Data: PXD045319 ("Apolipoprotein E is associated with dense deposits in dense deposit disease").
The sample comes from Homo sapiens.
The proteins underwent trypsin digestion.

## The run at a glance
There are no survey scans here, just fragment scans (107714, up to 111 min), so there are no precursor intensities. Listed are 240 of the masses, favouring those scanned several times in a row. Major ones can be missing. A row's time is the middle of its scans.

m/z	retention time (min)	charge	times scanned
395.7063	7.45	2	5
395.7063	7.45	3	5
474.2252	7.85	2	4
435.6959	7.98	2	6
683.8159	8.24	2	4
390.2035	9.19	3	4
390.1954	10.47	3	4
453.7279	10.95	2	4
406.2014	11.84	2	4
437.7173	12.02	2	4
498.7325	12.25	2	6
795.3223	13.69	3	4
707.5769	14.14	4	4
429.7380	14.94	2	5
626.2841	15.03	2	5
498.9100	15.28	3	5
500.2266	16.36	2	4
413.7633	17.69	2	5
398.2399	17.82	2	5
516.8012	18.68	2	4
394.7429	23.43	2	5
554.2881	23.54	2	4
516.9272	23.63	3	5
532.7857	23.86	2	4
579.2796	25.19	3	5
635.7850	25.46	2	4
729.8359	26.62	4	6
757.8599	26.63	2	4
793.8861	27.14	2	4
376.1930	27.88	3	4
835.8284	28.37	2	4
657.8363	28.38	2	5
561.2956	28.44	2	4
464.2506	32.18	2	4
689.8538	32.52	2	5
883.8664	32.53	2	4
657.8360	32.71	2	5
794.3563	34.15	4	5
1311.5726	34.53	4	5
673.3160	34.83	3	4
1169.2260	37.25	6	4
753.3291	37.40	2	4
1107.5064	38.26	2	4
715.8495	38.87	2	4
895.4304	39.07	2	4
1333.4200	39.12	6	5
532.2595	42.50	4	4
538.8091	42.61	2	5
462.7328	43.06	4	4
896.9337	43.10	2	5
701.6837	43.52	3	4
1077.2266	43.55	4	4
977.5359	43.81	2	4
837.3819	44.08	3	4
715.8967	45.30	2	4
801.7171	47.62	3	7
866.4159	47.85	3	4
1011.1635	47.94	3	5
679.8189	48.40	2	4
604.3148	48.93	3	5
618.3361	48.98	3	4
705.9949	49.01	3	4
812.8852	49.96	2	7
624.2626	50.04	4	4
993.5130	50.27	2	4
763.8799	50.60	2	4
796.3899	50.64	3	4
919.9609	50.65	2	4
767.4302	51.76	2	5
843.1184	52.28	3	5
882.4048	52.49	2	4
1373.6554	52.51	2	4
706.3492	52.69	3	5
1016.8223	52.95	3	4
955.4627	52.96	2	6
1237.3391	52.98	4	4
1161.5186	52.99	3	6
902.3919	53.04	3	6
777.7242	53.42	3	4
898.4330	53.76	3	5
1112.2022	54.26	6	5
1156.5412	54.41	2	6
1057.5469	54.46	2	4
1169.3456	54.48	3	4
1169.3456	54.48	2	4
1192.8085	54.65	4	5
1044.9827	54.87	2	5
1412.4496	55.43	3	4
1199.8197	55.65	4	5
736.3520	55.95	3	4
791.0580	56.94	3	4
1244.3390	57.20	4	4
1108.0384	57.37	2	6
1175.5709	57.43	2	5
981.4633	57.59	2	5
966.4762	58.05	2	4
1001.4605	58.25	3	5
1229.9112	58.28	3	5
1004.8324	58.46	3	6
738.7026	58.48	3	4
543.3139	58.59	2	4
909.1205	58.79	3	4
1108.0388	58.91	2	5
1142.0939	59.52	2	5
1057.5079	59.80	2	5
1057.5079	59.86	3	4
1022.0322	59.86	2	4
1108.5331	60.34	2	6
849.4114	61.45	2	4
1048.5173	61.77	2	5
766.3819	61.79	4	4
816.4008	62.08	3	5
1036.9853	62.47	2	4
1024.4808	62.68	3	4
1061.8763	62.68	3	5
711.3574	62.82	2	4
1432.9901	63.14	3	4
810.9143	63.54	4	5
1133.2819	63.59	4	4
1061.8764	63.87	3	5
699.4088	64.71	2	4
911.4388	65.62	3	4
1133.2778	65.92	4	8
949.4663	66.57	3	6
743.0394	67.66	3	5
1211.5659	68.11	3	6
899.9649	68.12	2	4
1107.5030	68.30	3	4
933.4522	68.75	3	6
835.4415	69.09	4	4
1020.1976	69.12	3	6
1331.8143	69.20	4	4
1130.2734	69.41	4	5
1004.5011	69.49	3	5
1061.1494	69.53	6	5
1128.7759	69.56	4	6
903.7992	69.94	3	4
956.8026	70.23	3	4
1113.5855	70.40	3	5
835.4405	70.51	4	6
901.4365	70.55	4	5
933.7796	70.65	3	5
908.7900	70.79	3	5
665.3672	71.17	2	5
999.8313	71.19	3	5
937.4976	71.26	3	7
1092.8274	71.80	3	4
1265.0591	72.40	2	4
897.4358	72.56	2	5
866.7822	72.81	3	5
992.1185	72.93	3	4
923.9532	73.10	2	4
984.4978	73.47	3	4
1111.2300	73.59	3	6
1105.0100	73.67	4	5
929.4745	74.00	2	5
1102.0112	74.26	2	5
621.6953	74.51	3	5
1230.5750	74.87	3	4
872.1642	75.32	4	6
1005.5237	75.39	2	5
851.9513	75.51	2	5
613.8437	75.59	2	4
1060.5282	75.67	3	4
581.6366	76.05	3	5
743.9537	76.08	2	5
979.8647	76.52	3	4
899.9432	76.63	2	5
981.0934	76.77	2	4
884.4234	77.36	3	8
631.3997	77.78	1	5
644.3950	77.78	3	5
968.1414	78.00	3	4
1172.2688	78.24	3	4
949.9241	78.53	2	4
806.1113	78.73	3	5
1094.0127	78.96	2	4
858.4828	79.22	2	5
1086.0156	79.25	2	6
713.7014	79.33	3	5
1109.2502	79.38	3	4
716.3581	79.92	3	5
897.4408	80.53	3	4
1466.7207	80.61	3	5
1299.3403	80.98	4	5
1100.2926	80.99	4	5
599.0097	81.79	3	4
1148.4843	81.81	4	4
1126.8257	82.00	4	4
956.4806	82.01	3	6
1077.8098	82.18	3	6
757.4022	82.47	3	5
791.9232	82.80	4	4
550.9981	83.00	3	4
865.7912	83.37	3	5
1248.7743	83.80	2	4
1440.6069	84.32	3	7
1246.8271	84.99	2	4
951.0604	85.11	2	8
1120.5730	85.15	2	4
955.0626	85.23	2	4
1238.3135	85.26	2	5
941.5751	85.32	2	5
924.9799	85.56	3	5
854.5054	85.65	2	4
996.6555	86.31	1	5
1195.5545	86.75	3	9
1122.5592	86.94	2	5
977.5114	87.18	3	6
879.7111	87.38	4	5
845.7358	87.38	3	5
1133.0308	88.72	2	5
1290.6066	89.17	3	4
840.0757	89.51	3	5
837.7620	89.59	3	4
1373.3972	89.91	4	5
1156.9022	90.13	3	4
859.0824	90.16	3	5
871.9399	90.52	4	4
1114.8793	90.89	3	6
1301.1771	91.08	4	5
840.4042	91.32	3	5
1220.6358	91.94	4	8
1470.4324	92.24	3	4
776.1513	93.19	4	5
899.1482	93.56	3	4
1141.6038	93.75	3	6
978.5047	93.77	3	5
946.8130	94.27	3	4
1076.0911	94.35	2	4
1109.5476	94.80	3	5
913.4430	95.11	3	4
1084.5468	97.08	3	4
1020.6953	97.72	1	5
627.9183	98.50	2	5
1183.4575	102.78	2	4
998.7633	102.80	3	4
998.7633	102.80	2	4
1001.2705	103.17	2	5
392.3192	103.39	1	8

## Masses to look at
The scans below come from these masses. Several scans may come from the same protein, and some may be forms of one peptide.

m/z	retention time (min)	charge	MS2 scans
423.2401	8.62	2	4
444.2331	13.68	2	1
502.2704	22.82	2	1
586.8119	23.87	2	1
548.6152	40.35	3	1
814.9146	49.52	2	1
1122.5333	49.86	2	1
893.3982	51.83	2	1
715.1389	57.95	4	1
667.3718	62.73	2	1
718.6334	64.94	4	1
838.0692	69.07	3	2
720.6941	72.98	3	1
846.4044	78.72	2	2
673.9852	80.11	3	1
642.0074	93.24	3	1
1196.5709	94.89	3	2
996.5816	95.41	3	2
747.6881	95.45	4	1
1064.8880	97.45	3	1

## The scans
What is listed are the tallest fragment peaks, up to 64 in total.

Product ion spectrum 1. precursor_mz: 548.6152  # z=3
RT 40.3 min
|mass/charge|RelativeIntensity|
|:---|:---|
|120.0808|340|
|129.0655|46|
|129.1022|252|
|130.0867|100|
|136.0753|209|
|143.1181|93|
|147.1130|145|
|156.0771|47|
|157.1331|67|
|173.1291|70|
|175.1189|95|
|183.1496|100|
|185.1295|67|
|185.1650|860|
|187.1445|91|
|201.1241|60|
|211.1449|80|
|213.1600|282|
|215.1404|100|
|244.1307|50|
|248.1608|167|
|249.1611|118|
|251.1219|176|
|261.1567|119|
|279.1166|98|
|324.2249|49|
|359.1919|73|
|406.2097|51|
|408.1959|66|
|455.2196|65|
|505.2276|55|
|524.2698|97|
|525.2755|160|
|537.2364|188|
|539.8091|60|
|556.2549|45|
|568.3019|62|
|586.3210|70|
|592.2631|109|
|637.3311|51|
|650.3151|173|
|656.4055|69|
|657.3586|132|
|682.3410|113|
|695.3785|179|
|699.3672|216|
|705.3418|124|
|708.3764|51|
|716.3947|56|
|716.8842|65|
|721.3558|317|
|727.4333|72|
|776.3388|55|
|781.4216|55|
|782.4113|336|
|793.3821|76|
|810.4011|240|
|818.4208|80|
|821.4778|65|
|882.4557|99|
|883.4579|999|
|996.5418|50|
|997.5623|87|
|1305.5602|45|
What it could be:
1. LPIDENQLALEM(+15.99)NK	secure
Protein: Neprilysin (MME, P08473)
Peak identities: y1-H2O (129.1022), y1-NH3 (130.0867), y1 (147.1130), a2 (183.1496), b2 (211.1449), y2-NH3 (244.1307), y2 (261.1567), b3 (324.2249), y3 (408.1959), y4 (537.2364), b5 (568.3019), y5-CH4SO (586.3210), y5 (650.3151), y6-CH4SO (657.3586), b6 (682.3410), y6 (721.3558), a7 (782.4113), b7-NH3 (793.3821), b7 (810.4011)

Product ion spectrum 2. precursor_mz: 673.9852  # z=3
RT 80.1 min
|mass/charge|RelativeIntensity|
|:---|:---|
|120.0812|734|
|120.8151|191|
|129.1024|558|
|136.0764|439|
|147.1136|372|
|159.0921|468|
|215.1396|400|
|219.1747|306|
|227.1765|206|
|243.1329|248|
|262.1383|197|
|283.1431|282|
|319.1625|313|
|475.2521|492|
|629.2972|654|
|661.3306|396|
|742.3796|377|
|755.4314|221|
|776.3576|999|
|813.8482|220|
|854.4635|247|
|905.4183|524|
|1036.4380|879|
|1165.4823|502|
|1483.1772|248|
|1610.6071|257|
What it could be:
1. MGPTELLIEMEDWK(+27.99)GDK	probable
Protein: Fibrinogen beta chain (FGB, P02675)
Peak identities: y1-H2O (129.1024), y1 (147.1136), immonium W (159.0921), int(EL-CO) (215.1396), int(LL) (227.1765), int(EL) (243.1329), y2 (262.1383), y3 (319.1625), y4 (475.2521), b6 (629.2972), y5 (661.3306), b7 (742.3796), y6 (776.3576), y8 (1036.4380), y9 (1165.4823)

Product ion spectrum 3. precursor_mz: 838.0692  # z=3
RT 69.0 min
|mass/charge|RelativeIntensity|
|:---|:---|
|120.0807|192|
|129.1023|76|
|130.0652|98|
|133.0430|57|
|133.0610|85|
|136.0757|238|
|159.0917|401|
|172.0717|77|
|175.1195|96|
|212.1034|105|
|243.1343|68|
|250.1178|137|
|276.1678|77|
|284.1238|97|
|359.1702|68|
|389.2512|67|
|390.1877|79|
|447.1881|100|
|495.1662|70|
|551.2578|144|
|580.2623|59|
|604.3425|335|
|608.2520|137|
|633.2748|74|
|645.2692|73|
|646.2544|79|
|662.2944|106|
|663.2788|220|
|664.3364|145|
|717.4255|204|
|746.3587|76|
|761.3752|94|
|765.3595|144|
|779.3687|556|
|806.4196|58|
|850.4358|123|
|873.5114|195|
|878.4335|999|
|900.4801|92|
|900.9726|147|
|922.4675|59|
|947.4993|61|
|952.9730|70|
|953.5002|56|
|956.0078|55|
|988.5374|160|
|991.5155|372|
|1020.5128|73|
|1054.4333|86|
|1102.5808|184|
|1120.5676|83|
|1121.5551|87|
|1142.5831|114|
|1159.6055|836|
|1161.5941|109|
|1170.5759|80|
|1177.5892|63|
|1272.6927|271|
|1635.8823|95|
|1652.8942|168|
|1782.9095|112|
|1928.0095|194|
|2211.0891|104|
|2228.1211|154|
What it could be:
1. NYC(+57.02)GLPGEYWLGNDK(+27.99)ISQLTR	probable
Protein: Fibrinogen beta chain (FGB, P02675)
Peak identities: immonium C(cam) (133.0430), immonium Y (136.0757), immonium W (159.0917), y1 (175.1195), a2 (250.1178), y2 (276.1678), int(PGE) (284.1238), y3 (389.2512), int(PGEY) (447.1881), b4 (495.1662), y5 (604.3425), b5 (608.2520), y6 (717.4255), y7 (873.5114), y16²⁺ (952.9730), y8 (988.5374), b9 (1054.4333), y9 (1102.5808), y10-NH3 (1142.5831), y10 (1159.6055), y11 (1272.6927)

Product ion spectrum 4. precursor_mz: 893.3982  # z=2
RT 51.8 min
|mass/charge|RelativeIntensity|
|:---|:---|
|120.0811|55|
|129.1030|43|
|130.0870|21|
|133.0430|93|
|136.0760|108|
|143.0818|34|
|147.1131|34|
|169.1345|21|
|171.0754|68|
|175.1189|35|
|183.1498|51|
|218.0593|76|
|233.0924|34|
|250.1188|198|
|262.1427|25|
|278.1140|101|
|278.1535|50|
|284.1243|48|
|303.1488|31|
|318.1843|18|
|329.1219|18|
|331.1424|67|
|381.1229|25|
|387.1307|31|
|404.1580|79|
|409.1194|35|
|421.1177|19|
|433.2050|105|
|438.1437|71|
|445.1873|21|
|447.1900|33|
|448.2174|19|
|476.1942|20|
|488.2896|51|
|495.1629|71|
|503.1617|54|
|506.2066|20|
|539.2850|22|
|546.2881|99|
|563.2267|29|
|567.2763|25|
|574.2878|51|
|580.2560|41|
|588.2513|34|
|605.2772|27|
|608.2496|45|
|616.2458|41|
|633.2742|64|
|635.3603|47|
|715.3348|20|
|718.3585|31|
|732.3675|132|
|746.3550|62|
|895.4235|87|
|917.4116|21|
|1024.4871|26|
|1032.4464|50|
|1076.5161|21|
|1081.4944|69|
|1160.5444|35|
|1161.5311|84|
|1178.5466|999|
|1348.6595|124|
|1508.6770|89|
Compared with scan 3, this peptide measures about 726.40 Da lighter. Recurring here: that scan's b4 and b5. Moved by the same mass: scan 3's y7 to 147.1131 (y1 here), y10 to 433.2050 (y4 here), y11 to 546.2881 (y5 here).
What it could be:
1. NYC(+57.02)GLPGEYWLGNDK	secure
Protein: Fibrinogen beta chain (FGB, P02675)
Peak identities: y1-H2O (129.1030), y1-NH3 (130.0870), immonium C(cam) (133.0430), immonium Y (136.0760), y1 (147.1131), int(C(+57.02)G) (218.0593), a2 (250.1188), y2 (262.1427), b2 (278.1140), int(PGE) (284.1243), int(C(+57.02)GL) (331.1424), int(YC(+57.02)G) (381.1229), b3-NH3 (421.1177), y4 (433.2050), b3 (438.1437), int(PGEY) (447.1900), y7²⁺ (448.2174), b4 (495.1629), y5 (546.2881), a5 (580.2560), b5 (608.2496), y6-NH3 (715.3348), y6 (732.3675), int(PGEYWL) (746.3550), y7 (895.4235), y8 (1024.4871), y9 (1081.4944), y10-H2O (1160.5444), y10-NH3 (1161.5311), y10 (1178.5466), y12 (1348.6595), y13 (1508.6770)

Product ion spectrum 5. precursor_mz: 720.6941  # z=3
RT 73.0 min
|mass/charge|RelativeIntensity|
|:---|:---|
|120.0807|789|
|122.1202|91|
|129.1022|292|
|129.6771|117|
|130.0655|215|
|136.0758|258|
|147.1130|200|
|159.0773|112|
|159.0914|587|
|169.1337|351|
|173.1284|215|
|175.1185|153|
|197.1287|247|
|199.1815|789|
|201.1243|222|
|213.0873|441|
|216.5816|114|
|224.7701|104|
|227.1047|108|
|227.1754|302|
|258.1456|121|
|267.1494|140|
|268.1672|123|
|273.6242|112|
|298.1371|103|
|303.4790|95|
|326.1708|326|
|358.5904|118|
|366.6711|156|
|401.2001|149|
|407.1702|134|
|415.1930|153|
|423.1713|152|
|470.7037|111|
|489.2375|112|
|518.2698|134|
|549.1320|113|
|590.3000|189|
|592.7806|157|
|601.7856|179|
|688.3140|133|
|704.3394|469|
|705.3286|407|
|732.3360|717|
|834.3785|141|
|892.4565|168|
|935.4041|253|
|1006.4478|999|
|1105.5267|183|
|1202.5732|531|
What it could be:
1. LLPDIYGWPVATEN(+0.98)WEQK	probable
2. LLPDIYGWPVATENWEQ(+0.98)K	outside chance
Protein: Neprilysin (MME, P08473)
Peak identities for the leading candidate: y1-H2O (129.1022), immonium Y (136.0758), y1 (147.1130), immonium W (159.0914), int(PV-CO) (169.1337), int(PV) (197.1287), a2 (199.1815), int(PD) (213.0873), b2 (227.1754), y2-NH3 (258.1456), int(PVA) (268.1672), int(LPD) (326.1708), int(YGW) (407.1702), int(PDIY) (489.2375), y4 (590.3000), y10-H2O²⁺ (592.7806), y10²⁺ (601.7856), y5 (705.3286), int(PDIYGW) (732.3360), y6 (834.3785), y7 (935.4041), y8 (1006.4478), y9 (1105.5267), y10 (1202.5732)

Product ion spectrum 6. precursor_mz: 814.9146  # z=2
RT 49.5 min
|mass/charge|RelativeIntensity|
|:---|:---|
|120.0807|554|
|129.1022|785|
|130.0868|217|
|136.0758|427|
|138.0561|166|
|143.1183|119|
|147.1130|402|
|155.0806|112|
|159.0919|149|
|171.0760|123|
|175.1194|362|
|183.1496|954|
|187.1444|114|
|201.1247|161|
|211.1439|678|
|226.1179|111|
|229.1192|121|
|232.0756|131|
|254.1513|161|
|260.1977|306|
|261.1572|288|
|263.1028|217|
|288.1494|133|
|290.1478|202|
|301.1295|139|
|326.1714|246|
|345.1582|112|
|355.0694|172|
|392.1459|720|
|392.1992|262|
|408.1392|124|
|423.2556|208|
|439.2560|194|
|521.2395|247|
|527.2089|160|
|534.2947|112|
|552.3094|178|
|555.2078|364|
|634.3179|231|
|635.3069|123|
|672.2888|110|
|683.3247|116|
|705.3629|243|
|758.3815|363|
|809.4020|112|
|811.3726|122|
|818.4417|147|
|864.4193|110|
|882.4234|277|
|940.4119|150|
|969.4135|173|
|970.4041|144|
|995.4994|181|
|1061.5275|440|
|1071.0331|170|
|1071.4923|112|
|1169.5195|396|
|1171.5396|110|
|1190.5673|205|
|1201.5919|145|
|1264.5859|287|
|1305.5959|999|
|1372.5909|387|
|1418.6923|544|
Compared with scan 1, the neutral mass is about 15.01 Da lighter. Shared peaks include that scan's b2, y1 and y2.
What it could be:
1. LPIDEN(+0.98)QLALEMNK	probable
2. LPIDENQ(+0.98)LALEMNK	outside chance
Protein: Neprilysin (MME, P08473)
Peak identities for the leading candidate: y1-H2O (129.1022), y1-NH3 (130.0868), y1 (147.1130), a2 (183.1496), int(ID-CO) (201.1247), b2 (211.1439), int(ID) (229.1192), y2 (261.1572), int(PID) (326.1714), y3 (392.1992), b4 (439.2560), y4 (521.2395), y5 (634.3179), b6 (683.3247), y6 (705.3629), y13²⁺ (758.3815), b7 (811.3726), y7 (818.4417), b9 (995.4994), y9 (1061.5275), y10 (1190.5673), y11 (1305.5959), y12 (1418.6923)

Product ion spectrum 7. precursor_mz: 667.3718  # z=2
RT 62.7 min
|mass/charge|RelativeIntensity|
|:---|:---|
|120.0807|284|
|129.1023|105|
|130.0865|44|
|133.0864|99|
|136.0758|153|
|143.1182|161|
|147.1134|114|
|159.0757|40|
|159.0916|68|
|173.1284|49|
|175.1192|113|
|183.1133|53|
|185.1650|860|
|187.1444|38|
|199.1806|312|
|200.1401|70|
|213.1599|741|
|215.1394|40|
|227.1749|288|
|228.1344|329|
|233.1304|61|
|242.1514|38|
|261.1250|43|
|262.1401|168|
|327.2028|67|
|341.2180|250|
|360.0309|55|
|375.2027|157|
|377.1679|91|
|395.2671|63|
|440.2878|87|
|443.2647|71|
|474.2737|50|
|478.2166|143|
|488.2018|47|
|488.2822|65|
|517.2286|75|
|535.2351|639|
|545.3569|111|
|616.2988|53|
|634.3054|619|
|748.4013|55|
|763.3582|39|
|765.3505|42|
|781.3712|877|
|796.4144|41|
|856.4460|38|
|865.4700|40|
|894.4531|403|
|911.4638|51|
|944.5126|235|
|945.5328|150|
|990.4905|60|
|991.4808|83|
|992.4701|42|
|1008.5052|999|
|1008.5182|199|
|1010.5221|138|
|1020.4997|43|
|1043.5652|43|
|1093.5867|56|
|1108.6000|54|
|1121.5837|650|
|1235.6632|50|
What it could be:
1. VLINLFVGTDDK	secure
Protein: Neprilysin (MME, P08473)
Peak identities: immonium F (120.0807), y1-H2O (129.1023), y1-NH3 (130.0865), y1 (147.1134), int(GT) (159.0757), a2 (185.1650), int(LI-CO) (199.1806), int(IN-CO) (200.1401), b2 (213.1599), int(LI) (227.1749), int(IN) (228.1344), y2 (262.1401), int(LIN) (341.2180), int(NLF) (375.2027), y3 (377.1679), b4 (440.2878), int(NLFV) (474.2737), y4 (478.2166), y5-H2O (517.2286), y5 (535.2351), y6-H2O (616.2988), y6 (634.3054), y7-H2O (763.3582), y7 (781.3712), y8 (894.4531), y9-H2O (990.4905), y9-NH3 (991.4808), y9 (1008.5052), y10 (1121.5837)

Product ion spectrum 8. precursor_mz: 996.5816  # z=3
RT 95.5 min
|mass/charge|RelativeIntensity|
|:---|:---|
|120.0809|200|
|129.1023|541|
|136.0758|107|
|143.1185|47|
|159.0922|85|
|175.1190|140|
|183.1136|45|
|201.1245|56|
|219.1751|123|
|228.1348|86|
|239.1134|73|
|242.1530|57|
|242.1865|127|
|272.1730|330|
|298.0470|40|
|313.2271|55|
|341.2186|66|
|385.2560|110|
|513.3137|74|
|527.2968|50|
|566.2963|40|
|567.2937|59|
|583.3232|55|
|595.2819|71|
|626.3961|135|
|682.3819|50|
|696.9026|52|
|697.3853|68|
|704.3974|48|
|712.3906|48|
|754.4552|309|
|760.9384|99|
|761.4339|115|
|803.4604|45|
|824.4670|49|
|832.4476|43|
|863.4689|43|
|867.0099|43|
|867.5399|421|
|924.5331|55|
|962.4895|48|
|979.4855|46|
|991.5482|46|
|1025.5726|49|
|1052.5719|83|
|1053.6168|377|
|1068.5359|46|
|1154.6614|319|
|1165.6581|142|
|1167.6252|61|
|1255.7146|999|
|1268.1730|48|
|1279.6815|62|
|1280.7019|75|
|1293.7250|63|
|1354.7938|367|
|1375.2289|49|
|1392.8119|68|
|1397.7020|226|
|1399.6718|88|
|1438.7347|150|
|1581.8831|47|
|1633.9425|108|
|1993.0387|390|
What it could be:
1. LKPEIKDVIEQLNLVTTWLQLQIPR	secure
Protein: Proteasome activator complex subunit 1 (PSME1, Q06323)
Peak identities: immonium W (159.0922), y1 (175.1190), int(VT-H2O) (183.1136), int(VT) (201.1245), int(LN) (228.1348), b2 (242.1865), y2 (272.1730), int(LNL) (341.2186), y3 (385.2560), y4 (513.3137), y5 (626.3961), y6 (754.4552), b13²⁺ (760.9384), b13²⁺+i (761.4339), b15²⁺ (867.0099), y7 (867.5399), y8 (1053.6168), y9 (1154.6614), y10 (1255.7146), b11 (1293.7250), y11 (1354.7938), b14 (1633.9425)

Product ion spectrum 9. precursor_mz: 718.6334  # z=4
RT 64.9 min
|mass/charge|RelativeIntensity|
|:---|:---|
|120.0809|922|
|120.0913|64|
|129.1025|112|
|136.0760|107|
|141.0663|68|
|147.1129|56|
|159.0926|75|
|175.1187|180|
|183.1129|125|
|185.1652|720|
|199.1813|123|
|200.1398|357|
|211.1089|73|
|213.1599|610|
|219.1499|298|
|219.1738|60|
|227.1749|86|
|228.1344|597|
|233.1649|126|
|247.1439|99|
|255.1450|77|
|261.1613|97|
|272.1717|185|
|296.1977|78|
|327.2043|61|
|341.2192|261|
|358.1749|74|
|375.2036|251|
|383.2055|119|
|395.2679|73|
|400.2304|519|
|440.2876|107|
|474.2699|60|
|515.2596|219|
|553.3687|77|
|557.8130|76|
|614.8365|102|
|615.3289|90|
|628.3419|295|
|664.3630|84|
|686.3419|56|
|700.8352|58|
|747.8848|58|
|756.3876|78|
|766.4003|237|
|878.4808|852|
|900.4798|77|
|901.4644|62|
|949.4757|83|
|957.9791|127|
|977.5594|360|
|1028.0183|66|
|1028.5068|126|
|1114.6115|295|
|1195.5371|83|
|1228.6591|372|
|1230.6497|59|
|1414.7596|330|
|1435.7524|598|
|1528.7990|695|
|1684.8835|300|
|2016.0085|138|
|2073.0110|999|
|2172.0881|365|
Compared with scan 7, this peptide measures about 1537.78 Da heavier. Shared peaks include scan 7's b2 and b4. Shifted by that mass: that scan's y1 to 1684.8835 (y14 here), y4 to 2016.0085 (y17 here), y5 to 2073.0110 (y18 here), y6 to 2172.0881 (y19 here).
What it could be:
1. VLINLFVGTDDK(+27.99)NSVNHVIHIDQPR	probable
Protein: Neprilysin (MME, P08473)
Peak identities: immonium F (120.0809), y1 (175.1187), a2 (185.1652), int(LI-CO) (199.1813), int(IN-CO) (200.1398), b2 (213.1599), int(FV-CO) (219.1499), int(LI) (227.1749), int(IN) (228.1344), int(LF-CO) (233.1649), int(FV) (247.1439), y2-NH3 (255.1450), int(LF) (261.1613), y2 (272.1717), int(LIN) (341.2192), int(K(+27.99)NS) (358.1749), int(NLF) (375.2036), y6²⁺ (383.2055), y3 (400.2304), b4 (440.2876), int(NLFV) (474.2699), y4 (515.2596), b5 (553.3687), y9²⁺ (557.8130), y10²⁺ (614.8365), y5 (628.3419), y11²⁺ (664.3630), y13-NH3²⁺ (756.3876), y7 (878.4808), y16-NH3²⁺ (949.4757), y16²⁺ (957.9791), y8 (977.5594), y18-H2O²⁺ (1028.0183), y18-NH3²⁺ (1028.5068), y9 (1114.6115), y10 (1228.6591), y12 (1414.7596), y13 (1528.7990), y14 (1684.8835), y17 (2016.0085), y18 (2073.0110), y19 (2172.0881)

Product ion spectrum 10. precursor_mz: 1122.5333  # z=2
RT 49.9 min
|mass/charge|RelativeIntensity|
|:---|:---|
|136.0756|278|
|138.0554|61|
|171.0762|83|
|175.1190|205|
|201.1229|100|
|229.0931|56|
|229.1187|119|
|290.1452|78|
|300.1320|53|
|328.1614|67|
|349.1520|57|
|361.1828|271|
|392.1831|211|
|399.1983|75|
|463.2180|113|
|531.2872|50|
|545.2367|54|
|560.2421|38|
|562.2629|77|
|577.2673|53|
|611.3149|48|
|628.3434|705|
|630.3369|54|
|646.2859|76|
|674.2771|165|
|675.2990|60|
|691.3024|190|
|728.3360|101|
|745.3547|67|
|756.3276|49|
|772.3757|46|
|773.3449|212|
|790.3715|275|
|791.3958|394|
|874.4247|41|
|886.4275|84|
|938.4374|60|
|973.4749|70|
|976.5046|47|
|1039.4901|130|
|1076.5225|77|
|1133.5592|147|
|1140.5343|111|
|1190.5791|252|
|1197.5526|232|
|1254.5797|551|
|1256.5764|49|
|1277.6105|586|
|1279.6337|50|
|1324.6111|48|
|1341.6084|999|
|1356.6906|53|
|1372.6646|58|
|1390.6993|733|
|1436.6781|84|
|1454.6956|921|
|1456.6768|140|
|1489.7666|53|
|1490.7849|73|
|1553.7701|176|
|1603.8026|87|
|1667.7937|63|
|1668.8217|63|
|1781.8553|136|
What it could be:
1. DLYANNVLSGGTTM(+15.99)YPGIADR	secure
Protein: Actin, alpha cardiac muscle 1 (ACTC1, P68032) (or a close relative)
Peak identities: immonium Y (136.0756), y1 (175.1190), a2 (201.1229), int(NN) (229.0931), b2 (229.1187), y2 (290.1452), int(ANN) (300.1320), int(NNV) (328.1614), int(YAN) (349.1520), y3 (361.1828), b3 (392.1831), int(ANNV) (399.1983), b4 (463.2180), y5 (531.2872), b5-NH3 (560.2421), y10-NH3²⁺ (562.2629), b5 (577.2673), y6-NH3 (611.3149), y6 (628.3434), b6-NH3 (674.2771), b6 (691.3024), b7-NH3 (773.3449), b7 (790.3715), y7 (791.3958), b8-NH3 (886.4275), y8 (938.4374), b9-NH3 (973.4749), y9 (1039.4901), y11-CH4SO (1133.5592), y10 (1140.5343), y12-CH4SO (1190.5791), y11 (1197.5526), y12 (1254.5797), y13-CH4SO (1277.6105), y13 (1341.6084), y14-CH4SO (1390.6993), y14-H2O (1436.6781), y14 (1454.6956), y15-CH4SO (1489.7666), y15 (1553.7701), y16-CH4SO (1603.8026), y16 (1667.7937), y17 (1781.8553)

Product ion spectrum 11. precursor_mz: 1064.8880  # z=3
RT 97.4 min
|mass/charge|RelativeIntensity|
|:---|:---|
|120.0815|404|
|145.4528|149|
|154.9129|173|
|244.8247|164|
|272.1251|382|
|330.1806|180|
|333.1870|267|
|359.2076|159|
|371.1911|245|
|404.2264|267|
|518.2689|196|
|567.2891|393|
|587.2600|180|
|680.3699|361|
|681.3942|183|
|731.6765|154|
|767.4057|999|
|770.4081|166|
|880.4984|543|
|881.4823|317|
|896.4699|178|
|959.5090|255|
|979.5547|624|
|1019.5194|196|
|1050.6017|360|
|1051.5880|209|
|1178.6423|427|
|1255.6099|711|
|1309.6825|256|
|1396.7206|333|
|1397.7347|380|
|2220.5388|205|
What it could be:
1. AAEVFFETFNVPALFISMQAVLSLYATGR	secure
Protein: Alpha-centractin (ACTR1A, P61163) (or a close relative)
Peak identities: immonium F (120.0815), b3 (272.1251), y3 (333.1870), b4 (371.1911), y4 (404.2264), b5 (518.2689), y5 (567.2891), y6 (680.3699), y7 (767.4057), y8 (880.4984), y9 (979.5547), y10 (1050.6017), y11 (1178.6423), b11 (1255.6099), y12 (1309.6825), y13 (1396.7206), y13+i (1397.7347)

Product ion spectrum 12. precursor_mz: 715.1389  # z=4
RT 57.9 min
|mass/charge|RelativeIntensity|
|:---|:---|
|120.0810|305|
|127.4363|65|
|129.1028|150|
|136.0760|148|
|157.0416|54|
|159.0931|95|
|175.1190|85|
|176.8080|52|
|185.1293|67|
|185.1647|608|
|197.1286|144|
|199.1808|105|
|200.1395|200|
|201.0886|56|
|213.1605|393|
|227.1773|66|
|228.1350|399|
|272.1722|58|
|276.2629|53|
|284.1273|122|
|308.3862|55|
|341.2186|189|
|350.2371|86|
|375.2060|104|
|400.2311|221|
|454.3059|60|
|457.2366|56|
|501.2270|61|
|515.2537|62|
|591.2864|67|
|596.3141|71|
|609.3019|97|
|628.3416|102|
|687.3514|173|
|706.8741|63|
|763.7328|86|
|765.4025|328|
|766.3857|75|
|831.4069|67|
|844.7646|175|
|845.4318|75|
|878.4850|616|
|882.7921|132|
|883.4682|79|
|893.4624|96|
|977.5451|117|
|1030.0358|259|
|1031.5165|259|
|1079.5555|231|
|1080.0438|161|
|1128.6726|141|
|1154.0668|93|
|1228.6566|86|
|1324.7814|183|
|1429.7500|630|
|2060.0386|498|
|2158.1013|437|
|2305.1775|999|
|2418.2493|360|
What it could be: unassigned

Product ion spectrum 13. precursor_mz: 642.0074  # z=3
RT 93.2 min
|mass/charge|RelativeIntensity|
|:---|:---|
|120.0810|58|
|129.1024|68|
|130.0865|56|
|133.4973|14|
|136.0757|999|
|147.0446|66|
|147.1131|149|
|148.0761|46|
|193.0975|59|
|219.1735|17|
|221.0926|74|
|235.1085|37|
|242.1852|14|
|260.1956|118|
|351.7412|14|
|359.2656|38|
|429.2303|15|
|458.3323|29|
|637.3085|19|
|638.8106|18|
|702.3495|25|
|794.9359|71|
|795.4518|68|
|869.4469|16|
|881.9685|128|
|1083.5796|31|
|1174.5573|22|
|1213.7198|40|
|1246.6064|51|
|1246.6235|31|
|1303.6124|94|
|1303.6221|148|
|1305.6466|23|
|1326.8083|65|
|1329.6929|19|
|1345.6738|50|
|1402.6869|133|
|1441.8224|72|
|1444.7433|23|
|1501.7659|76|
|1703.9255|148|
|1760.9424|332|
What it could be:
1. YGN(+0.98)FDILRDELEVVLK	uncertain
Protein: Neprilysin (MME, P08473), if the peptide is right
Peak identities: immonium F (120.0810), y1-H2O (129.1024), y1-NH3 (130.0865), immonium Y (136.0757), y1 (147.1131), a2 (193.0975), b2 (221.0926), y2-H2O (242.1852), y2 (260.1956), y3 (359.2656), y4 (458.3323), y13²⁺ (794.9359), y10 (1213.7198), y11 (1326.8083), y12 (1441.8224), y14 (1703.9255), y15 (1760.9424)

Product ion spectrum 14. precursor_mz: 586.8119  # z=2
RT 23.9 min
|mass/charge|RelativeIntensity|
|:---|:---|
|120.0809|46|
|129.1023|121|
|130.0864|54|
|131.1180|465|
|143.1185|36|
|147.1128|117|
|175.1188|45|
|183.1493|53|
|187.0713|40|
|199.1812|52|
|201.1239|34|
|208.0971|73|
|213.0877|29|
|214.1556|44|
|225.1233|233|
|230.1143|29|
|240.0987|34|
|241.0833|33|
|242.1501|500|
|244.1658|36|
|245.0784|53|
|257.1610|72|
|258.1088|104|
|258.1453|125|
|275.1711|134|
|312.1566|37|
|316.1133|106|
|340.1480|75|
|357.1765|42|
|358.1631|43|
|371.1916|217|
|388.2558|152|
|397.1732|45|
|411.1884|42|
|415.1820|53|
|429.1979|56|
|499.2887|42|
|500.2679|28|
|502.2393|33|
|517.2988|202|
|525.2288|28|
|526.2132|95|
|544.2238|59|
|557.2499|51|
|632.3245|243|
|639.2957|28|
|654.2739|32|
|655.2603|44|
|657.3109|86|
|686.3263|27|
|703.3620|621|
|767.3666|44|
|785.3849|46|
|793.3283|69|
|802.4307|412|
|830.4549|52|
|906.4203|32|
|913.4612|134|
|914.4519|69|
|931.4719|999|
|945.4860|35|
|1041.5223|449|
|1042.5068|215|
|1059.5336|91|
What it could be:
1. IQEVADELQK	secure
Protein: ADP-ribosylation factor 4 (ARF4, P18085)
Peak identities: y1-H2O (129.1023), y1-NH3 (130.0864), y1 (147.1128), int(AD) (187.0713), a2 (214.1556), b2-NH3 (225.1233), int(QE-CO) (230.1143), int(QE-H2O) (240.0987), b2 (242.1501), int(DE) (245.0784), y2-H2O (257.1610), int(QE) (258.1088), y2-NH3 (258.1453), y2 (275.1711), int(ADE) (316.1133), int(DEL-H2O) (340.1480), int(QEV) (357.1765), int(DEL) (358.1631), b3 (371.1916), y3 (388.2558), int(EVAD) (415.1820), int(ADEL) (429.1979), y4-H2O (499.2887), y4-NH3 (500.2679), y4 (517.2988), y5 (632.3245), b6-NH3 (639.2957), y6 (703.3620), y7 (802.4307), y8-H2O (913.4612), y8-NH3 (914.4519), y8 (931.4719), y9-H2O (1041.5223), y9-NH3 (1042.5068), y9 (1059.5336)

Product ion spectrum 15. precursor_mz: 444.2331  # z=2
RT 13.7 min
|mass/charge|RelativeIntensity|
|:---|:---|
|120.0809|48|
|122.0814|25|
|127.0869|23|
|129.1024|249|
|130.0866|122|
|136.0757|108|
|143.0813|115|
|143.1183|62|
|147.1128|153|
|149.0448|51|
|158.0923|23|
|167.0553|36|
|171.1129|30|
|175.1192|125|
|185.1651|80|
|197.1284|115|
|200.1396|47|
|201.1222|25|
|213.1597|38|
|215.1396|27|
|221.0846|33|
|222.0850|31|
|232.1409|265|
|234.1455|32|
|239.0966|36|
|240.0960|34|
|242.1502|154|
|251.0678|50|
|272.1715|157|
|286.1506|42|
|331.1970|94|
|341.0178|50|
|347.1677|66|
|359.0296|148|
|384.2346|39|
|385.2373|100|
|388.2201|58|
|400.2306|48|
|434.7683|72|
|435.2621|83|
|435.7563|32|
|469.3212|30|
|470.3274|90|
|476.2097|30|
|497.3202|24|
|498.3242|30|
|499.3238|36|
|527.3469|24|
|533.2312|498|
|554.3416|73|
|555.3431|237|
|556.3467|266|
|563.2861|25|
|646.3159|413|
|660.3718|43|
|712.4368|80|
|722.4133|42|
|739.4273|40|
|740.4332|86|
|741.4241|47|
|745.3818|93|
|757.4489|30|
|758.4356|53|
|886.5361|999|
What it could be:
1. AAVLGEN(+0.98)GR	secure
Protein: RNA-binding protein Raly (RALY, Q9UKM9)
Peak identities: b2 (143.0813), y1-NH3 (158.0923), y1 (175.1192), y2 (232.1409), b3 (242.1502), y3 (347.1677), y4 (476.2097), y5 (533.2312), y6 (646.3159), y7 (745.3818)

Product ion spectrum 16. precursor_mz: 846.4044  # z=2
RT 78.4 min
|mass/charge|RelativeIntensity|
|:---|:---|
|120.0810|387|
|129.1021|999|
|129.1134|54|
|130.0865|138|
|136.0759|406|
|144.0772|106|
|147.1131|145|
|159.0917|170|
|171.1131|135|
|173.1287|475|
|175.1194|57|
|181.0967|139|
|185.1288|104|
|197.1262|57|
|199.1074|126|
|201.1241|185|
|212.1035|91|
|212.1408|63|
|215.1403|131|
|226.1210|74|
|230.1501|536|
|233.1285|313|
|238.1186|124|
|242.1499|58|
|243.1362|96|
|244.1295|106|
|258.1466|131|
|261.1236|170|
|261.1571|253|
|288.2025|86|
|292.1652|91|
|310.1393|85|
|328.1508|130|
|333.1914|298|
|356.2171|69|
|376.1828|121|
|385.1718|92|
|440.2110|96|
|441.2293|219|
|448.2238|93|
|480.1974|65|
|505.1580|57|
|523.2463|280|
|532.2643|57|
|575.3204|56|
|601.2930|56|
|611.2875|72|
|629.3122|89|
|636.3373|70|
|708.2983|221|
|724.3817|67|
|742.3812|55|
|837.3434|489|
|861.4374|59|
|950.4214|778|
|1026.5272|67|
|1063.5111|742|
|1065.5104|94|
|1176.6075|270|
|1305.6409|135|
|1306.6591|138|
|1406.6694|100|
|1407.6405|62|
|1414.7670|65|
Compared with scan 2, this peptide measures about 328.14 Da lighter. Shared peaks include that scan's b7 and y1. Shifted by that mass: scan 2's y5 to 333.1914 (y2 here), y6 to 448.2238 (y3 here), y8 to 708.2983 (y5 here), y9 to 837.3434 (y6 here).
What it could be:
1. MGPTELLIEMEDWK	secure
Protein: Fibrinogen beta chain (FGB, P02675)
Peak identities: y1-H2O (129.1021), y1-NH3 (130.0865), y1 (147.1131), immonium W (159.0917), int(PTE-H2O) (310.1393), int(PTE) (328.1508), y2 (333.1914), int(ELL) (356.2171), int(GPTE) (385.1718), y3 (448.2238), int(EMED) (505.1580), y8-H2O²⁺ (523.2463), y8²⁺ (532.2643), b6-H2O (611.2875), y5 (708.2983), b7-H2O (724.3817), b7 (742.3812), y6 (837.3434), y7 (950.4214), y8 (1063.5111), y9 (1176.6075), y10 (1305.6409), y11 (1406.6694)

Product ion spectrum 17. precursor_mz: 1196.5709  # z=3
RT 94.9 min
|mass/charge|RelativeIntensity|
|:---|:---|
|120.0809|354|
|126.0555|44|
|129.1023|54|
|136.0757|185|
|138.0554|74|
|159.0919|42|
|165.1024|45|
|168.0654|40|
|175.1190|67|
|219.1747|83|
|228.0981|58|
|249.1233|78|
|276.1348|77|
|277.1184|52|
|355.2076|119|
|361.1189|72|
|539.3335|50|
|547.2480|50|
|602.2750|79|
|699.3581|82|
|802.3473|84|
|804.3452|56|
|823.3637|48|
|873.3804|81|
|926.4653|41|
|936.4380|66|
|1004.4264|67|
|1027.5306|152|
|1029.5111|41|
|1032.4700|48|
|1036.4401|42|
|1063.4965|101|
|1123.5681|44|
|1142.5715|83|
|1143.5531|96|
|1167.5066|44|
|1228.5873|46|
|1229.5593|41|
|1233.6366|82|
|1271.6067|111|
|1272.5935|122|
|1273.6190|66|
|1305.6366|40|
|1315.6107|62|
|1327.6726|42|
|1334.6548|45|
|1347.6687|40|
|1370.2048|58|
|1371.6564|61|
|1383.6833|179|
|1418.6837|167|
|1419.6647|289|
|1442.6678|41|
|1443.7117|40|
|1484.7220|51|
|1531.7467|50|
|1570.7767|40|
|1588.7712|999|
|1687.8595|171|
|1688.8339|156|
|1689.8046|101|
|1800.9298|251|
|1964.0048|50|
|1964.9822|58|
What it could be:
1. FQ(+0.98)SSAVMALQEAC(+57.02)EAYLVGLFEDTNLC(+57.02)AIHAK	uncertain
2. FQSSAVMALQEAC(+57.02)EAYLVGLFEDTNLC(+57.02)AIHAK isolated at M+1	outside chance
Protein: Histone H3.1 (H3C1, P68431), if the peptide is right
Peak identities for the leading candidate: immonium F (120.0809), y1-H2O (129.1023), immonium Y (136.0757), a2 (249.1233), b2 (277.1184), y3 (355.2076), int(EAC(+57.02)) (361.1189), y5 (539.3335), y6 (699.3581), b8 (823.3637), b9 (936.4380), y9 (1027.5306), y10 (1142.5715), y11 (1271.6067), y12 (1418.6837), y13 (1531.7467), y14-H2O (1570.7767), y14 (1588.7712), y15 (1687.8595), y16 (1800.9298), y17 (1964.0048)

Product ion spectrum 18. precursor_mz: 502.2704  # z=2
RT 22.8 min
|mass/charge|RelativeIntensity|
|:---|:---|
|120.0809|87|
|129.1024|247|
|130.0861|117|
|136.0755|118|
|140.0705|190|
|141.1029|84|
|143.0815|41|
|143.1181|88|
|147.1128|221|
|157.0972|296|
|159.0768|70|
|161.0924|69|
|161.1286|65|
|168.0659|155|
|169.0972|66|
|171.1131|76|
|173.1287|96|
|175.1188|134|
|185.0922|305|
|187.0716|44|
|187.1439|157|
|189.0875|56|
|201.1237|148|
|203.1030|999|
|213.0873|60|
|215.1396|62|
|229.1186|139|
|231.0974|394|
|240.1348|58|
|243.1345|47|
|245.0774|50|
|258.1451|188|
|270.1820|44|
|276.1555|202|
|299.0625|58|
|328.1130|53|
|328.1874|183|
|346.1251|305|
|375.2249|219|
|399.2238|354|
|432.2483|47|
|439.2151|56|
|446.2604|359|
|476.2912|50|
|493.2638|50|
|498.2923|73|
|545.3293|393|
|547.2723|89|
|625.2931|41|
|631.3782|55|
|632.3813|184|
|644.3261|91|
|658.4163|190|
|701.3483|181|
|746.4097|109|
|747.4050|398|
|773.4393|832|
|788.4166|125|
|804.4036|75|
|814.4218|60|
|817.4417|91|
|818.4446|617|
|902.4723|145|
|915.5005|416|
What it could be:
1. TEDIVAVQ(+0.98)K	secure
Protein: Neprilysin (MME, P08473)
Peak identities: y1-H2O (129.1024), y1-NH3 (130.0861), int(VA-CO) (143.1181), y1 (147.1128), int(VA) (171.1131), int(DI-CO) (201.1237), a2 (203.1030), b2-H2O (213.0873), int(DI) (229.1186), b2 (231.0974), int(ED) (245.0774), y2-H2O (258.1451), int(VAV) (270.1820), y2 (276.1555), b3-H2O (328.1130), int(DIV) (328.1874), b3 (346.1251), y3 (375.2249), int(DIVA) (399.2238), y4 (446.2604), precursor-H2O²⁺ (493.2638), y5 (545.3293), y6 (658.4163), y7 (773.4393)

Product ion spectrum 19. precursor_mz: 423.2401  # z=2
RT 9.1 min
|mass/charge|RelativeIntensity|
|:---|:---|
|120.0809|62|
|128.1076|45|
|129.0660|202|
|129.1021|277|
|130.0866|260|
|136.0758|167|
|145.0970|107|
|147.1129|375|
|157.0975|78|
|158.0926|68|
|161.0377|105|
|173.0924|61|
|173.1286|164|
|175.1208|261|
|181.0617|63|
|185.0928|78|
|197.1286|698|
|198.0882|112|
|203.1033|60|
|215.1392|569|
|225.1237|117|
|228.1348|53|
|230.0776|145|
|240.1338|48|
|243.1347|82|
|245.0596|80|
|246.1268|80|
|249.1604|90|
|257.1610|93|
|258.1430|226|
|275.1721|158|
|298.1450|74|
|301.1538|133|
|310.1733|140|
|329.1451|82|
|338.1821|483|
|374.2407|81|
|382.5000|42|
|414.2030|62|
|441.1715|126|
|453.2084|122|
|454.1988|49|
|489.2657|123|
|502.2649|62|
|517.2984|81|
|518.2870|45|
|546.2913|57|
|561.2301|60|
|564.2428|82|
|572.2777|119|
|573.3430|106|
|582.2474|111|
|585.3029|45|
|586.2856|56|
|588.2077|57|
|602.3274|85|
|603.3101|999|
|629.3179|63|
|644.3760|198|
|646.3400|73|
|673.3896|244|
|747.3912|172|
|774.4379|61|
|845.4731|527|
What it could be:
1. AKEQELK	probable
Peak identities: y1-H2O (129.1021), y1-NH3 (130.0866), y1 (147.1129), y4 (517.2984), b5 (586.2856), y5-NH3 (629.3179), y5 (646.3400), y6 (774.4379), precursor (845.4731)

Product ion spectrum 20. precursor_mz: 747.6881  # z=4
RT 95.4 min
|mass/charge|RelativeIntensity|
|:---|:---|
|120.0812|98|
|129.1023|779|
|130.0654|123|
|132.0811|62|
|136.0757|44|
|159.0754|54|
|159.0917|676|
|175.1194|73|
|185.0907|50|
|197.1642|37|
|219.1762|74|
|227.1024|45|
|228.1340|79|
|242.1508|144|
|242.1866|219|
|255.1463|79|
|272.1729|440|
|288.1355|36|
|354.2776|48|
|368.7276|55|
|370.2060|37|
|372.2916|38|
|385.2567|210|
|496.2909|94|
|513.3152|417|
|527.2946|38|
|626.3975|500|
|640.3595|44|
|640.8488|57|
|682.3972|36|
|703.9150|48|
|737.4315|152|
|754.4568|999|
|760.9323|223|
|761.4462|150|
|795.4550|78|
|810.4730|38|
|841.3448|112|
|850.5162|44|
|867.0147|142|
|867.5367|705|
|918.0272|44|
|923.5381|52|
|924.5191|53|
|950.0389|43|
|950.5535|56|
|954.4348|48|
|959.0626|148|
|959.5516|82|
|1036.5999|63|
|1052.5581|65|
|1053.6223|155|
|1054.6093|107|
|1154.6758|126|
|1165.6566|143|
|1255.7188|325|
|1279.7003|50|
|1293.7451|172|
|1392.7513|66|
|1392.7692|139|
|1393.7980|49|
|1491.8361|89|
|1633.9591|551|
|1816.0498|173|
The same neutral mass as scan 8, at another charge and at about the same time. The peaks in common include scan 8's y3, y4, y5, y6, y7, y8, y9 and y10.
What it could be:
1. LKPEIKDVIEQLNLVTTWLQLQIPR	secure
Protein: Proteasome activator complex subunit 1 (PSME1, Q06323)
Peak identities: immonium W (159.0917), y1 (175.1194), int(PE) (227.1024), int(LN) (228.1340), int(QL) (242.1508), b2 (242.1866), y2-NH3 (255.1463), y2 (272.1729), int(TW) (288.1355), int(QLQ) (370.2060), y3 (385.2567), y4-NH3 (496.2909), y4 (513.3152), y5 (626.3975), b12²⁺ (703.9150), y6-NH3 (737.4315), y6 (754.4568), b13²⁺ (760.9323), y7-NH3 (850.5162), b15²⁺ (867.0147), y7 (867.5367), b17-H2O²⁺ (959.0626), b17-NH3²⁺ (959.5516), y8-NH3 (1036.5999), y8 (1053.6223), y9 (1154.6758), y10 (1255.7188), b11 (1293.7451), b14 (1633.9591), b16-H2O (1816.0498)

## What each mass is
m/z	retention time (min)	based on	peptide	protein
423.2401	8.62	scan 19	AKEQELK	-
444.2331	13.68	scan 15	AAVLGEN(+0.98)GR	RALY
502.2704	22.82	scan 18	TEDIVAVQ(+0.98)K	MME
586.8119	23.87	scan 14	IQEVADELQK	ARF4
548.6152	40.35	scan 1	LPIDENQLALEM(+15.99)NK	MME
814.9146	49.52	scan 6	LPIDEN(+0.98)QLALEMNK (site uncertain)	MME
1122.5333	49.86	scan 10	DLYANNVLSGGTTM(+15.99)YPGIADR	ACTC1 (or a close relative)
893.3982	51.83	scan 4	NYC(+57.02)GLPGEYWLGNDK	FGB
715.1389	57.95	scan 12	unassigned	-
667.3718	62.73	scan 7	VLINLFVGTDDK	MME
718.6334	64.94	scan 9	VLINLFVGTDDK(+27.99)NSVNHVIHIDQPR	MME
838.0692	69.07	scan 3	NYC(+57.02)GLPGEYWLGNDK(+27.99)ISQLTR	FGB
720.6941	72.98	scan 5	LLPDIYGWPVATEN(+0.98)WEQK (site uncertain)	MME
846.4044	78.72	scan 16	MGPTELLIEMEDWK	FGB
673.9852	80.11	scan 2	MGPTELLIEMEDWK(+27.99)GDK	FGB
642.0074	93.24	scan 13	YGN(+0.98)FDILRDELEVVLK (only a guess)	MME, if the peptide is right
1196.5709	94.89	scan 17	FQ(+0.98)SSAVMALQEAC(+57.02)EAYLVGLFEDTNLC(+57.02)AIHAK (uncertain)	H3C1, if the peptide is right
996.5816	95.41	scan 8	LKPEIKDVIEQLNLVTTWLQLQIPR	PSME1
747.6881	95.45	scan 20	LKPEIKDVIEQLNLVTTWLQLQIPR	PSME1
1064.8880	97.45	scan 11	AAEVFFETFNVPALFISMQAVLSLYATGR	ACTR1A (or a close relative)

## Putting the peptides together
- Scans 1, 5, 6, 7, 9 and 18: 5 peptides of Neprilysin (MME, P08473). These scans cover residues 127-135, 160-177, 199-223 and 262-275 of its 750 residues. Scan 13 may belong here too.
- Scans 2, 3, 4 and 16: 4 peptides of Fibrinogen beta chain (FGB, P02675). These scans cover residues 314-351 of its 491 residues.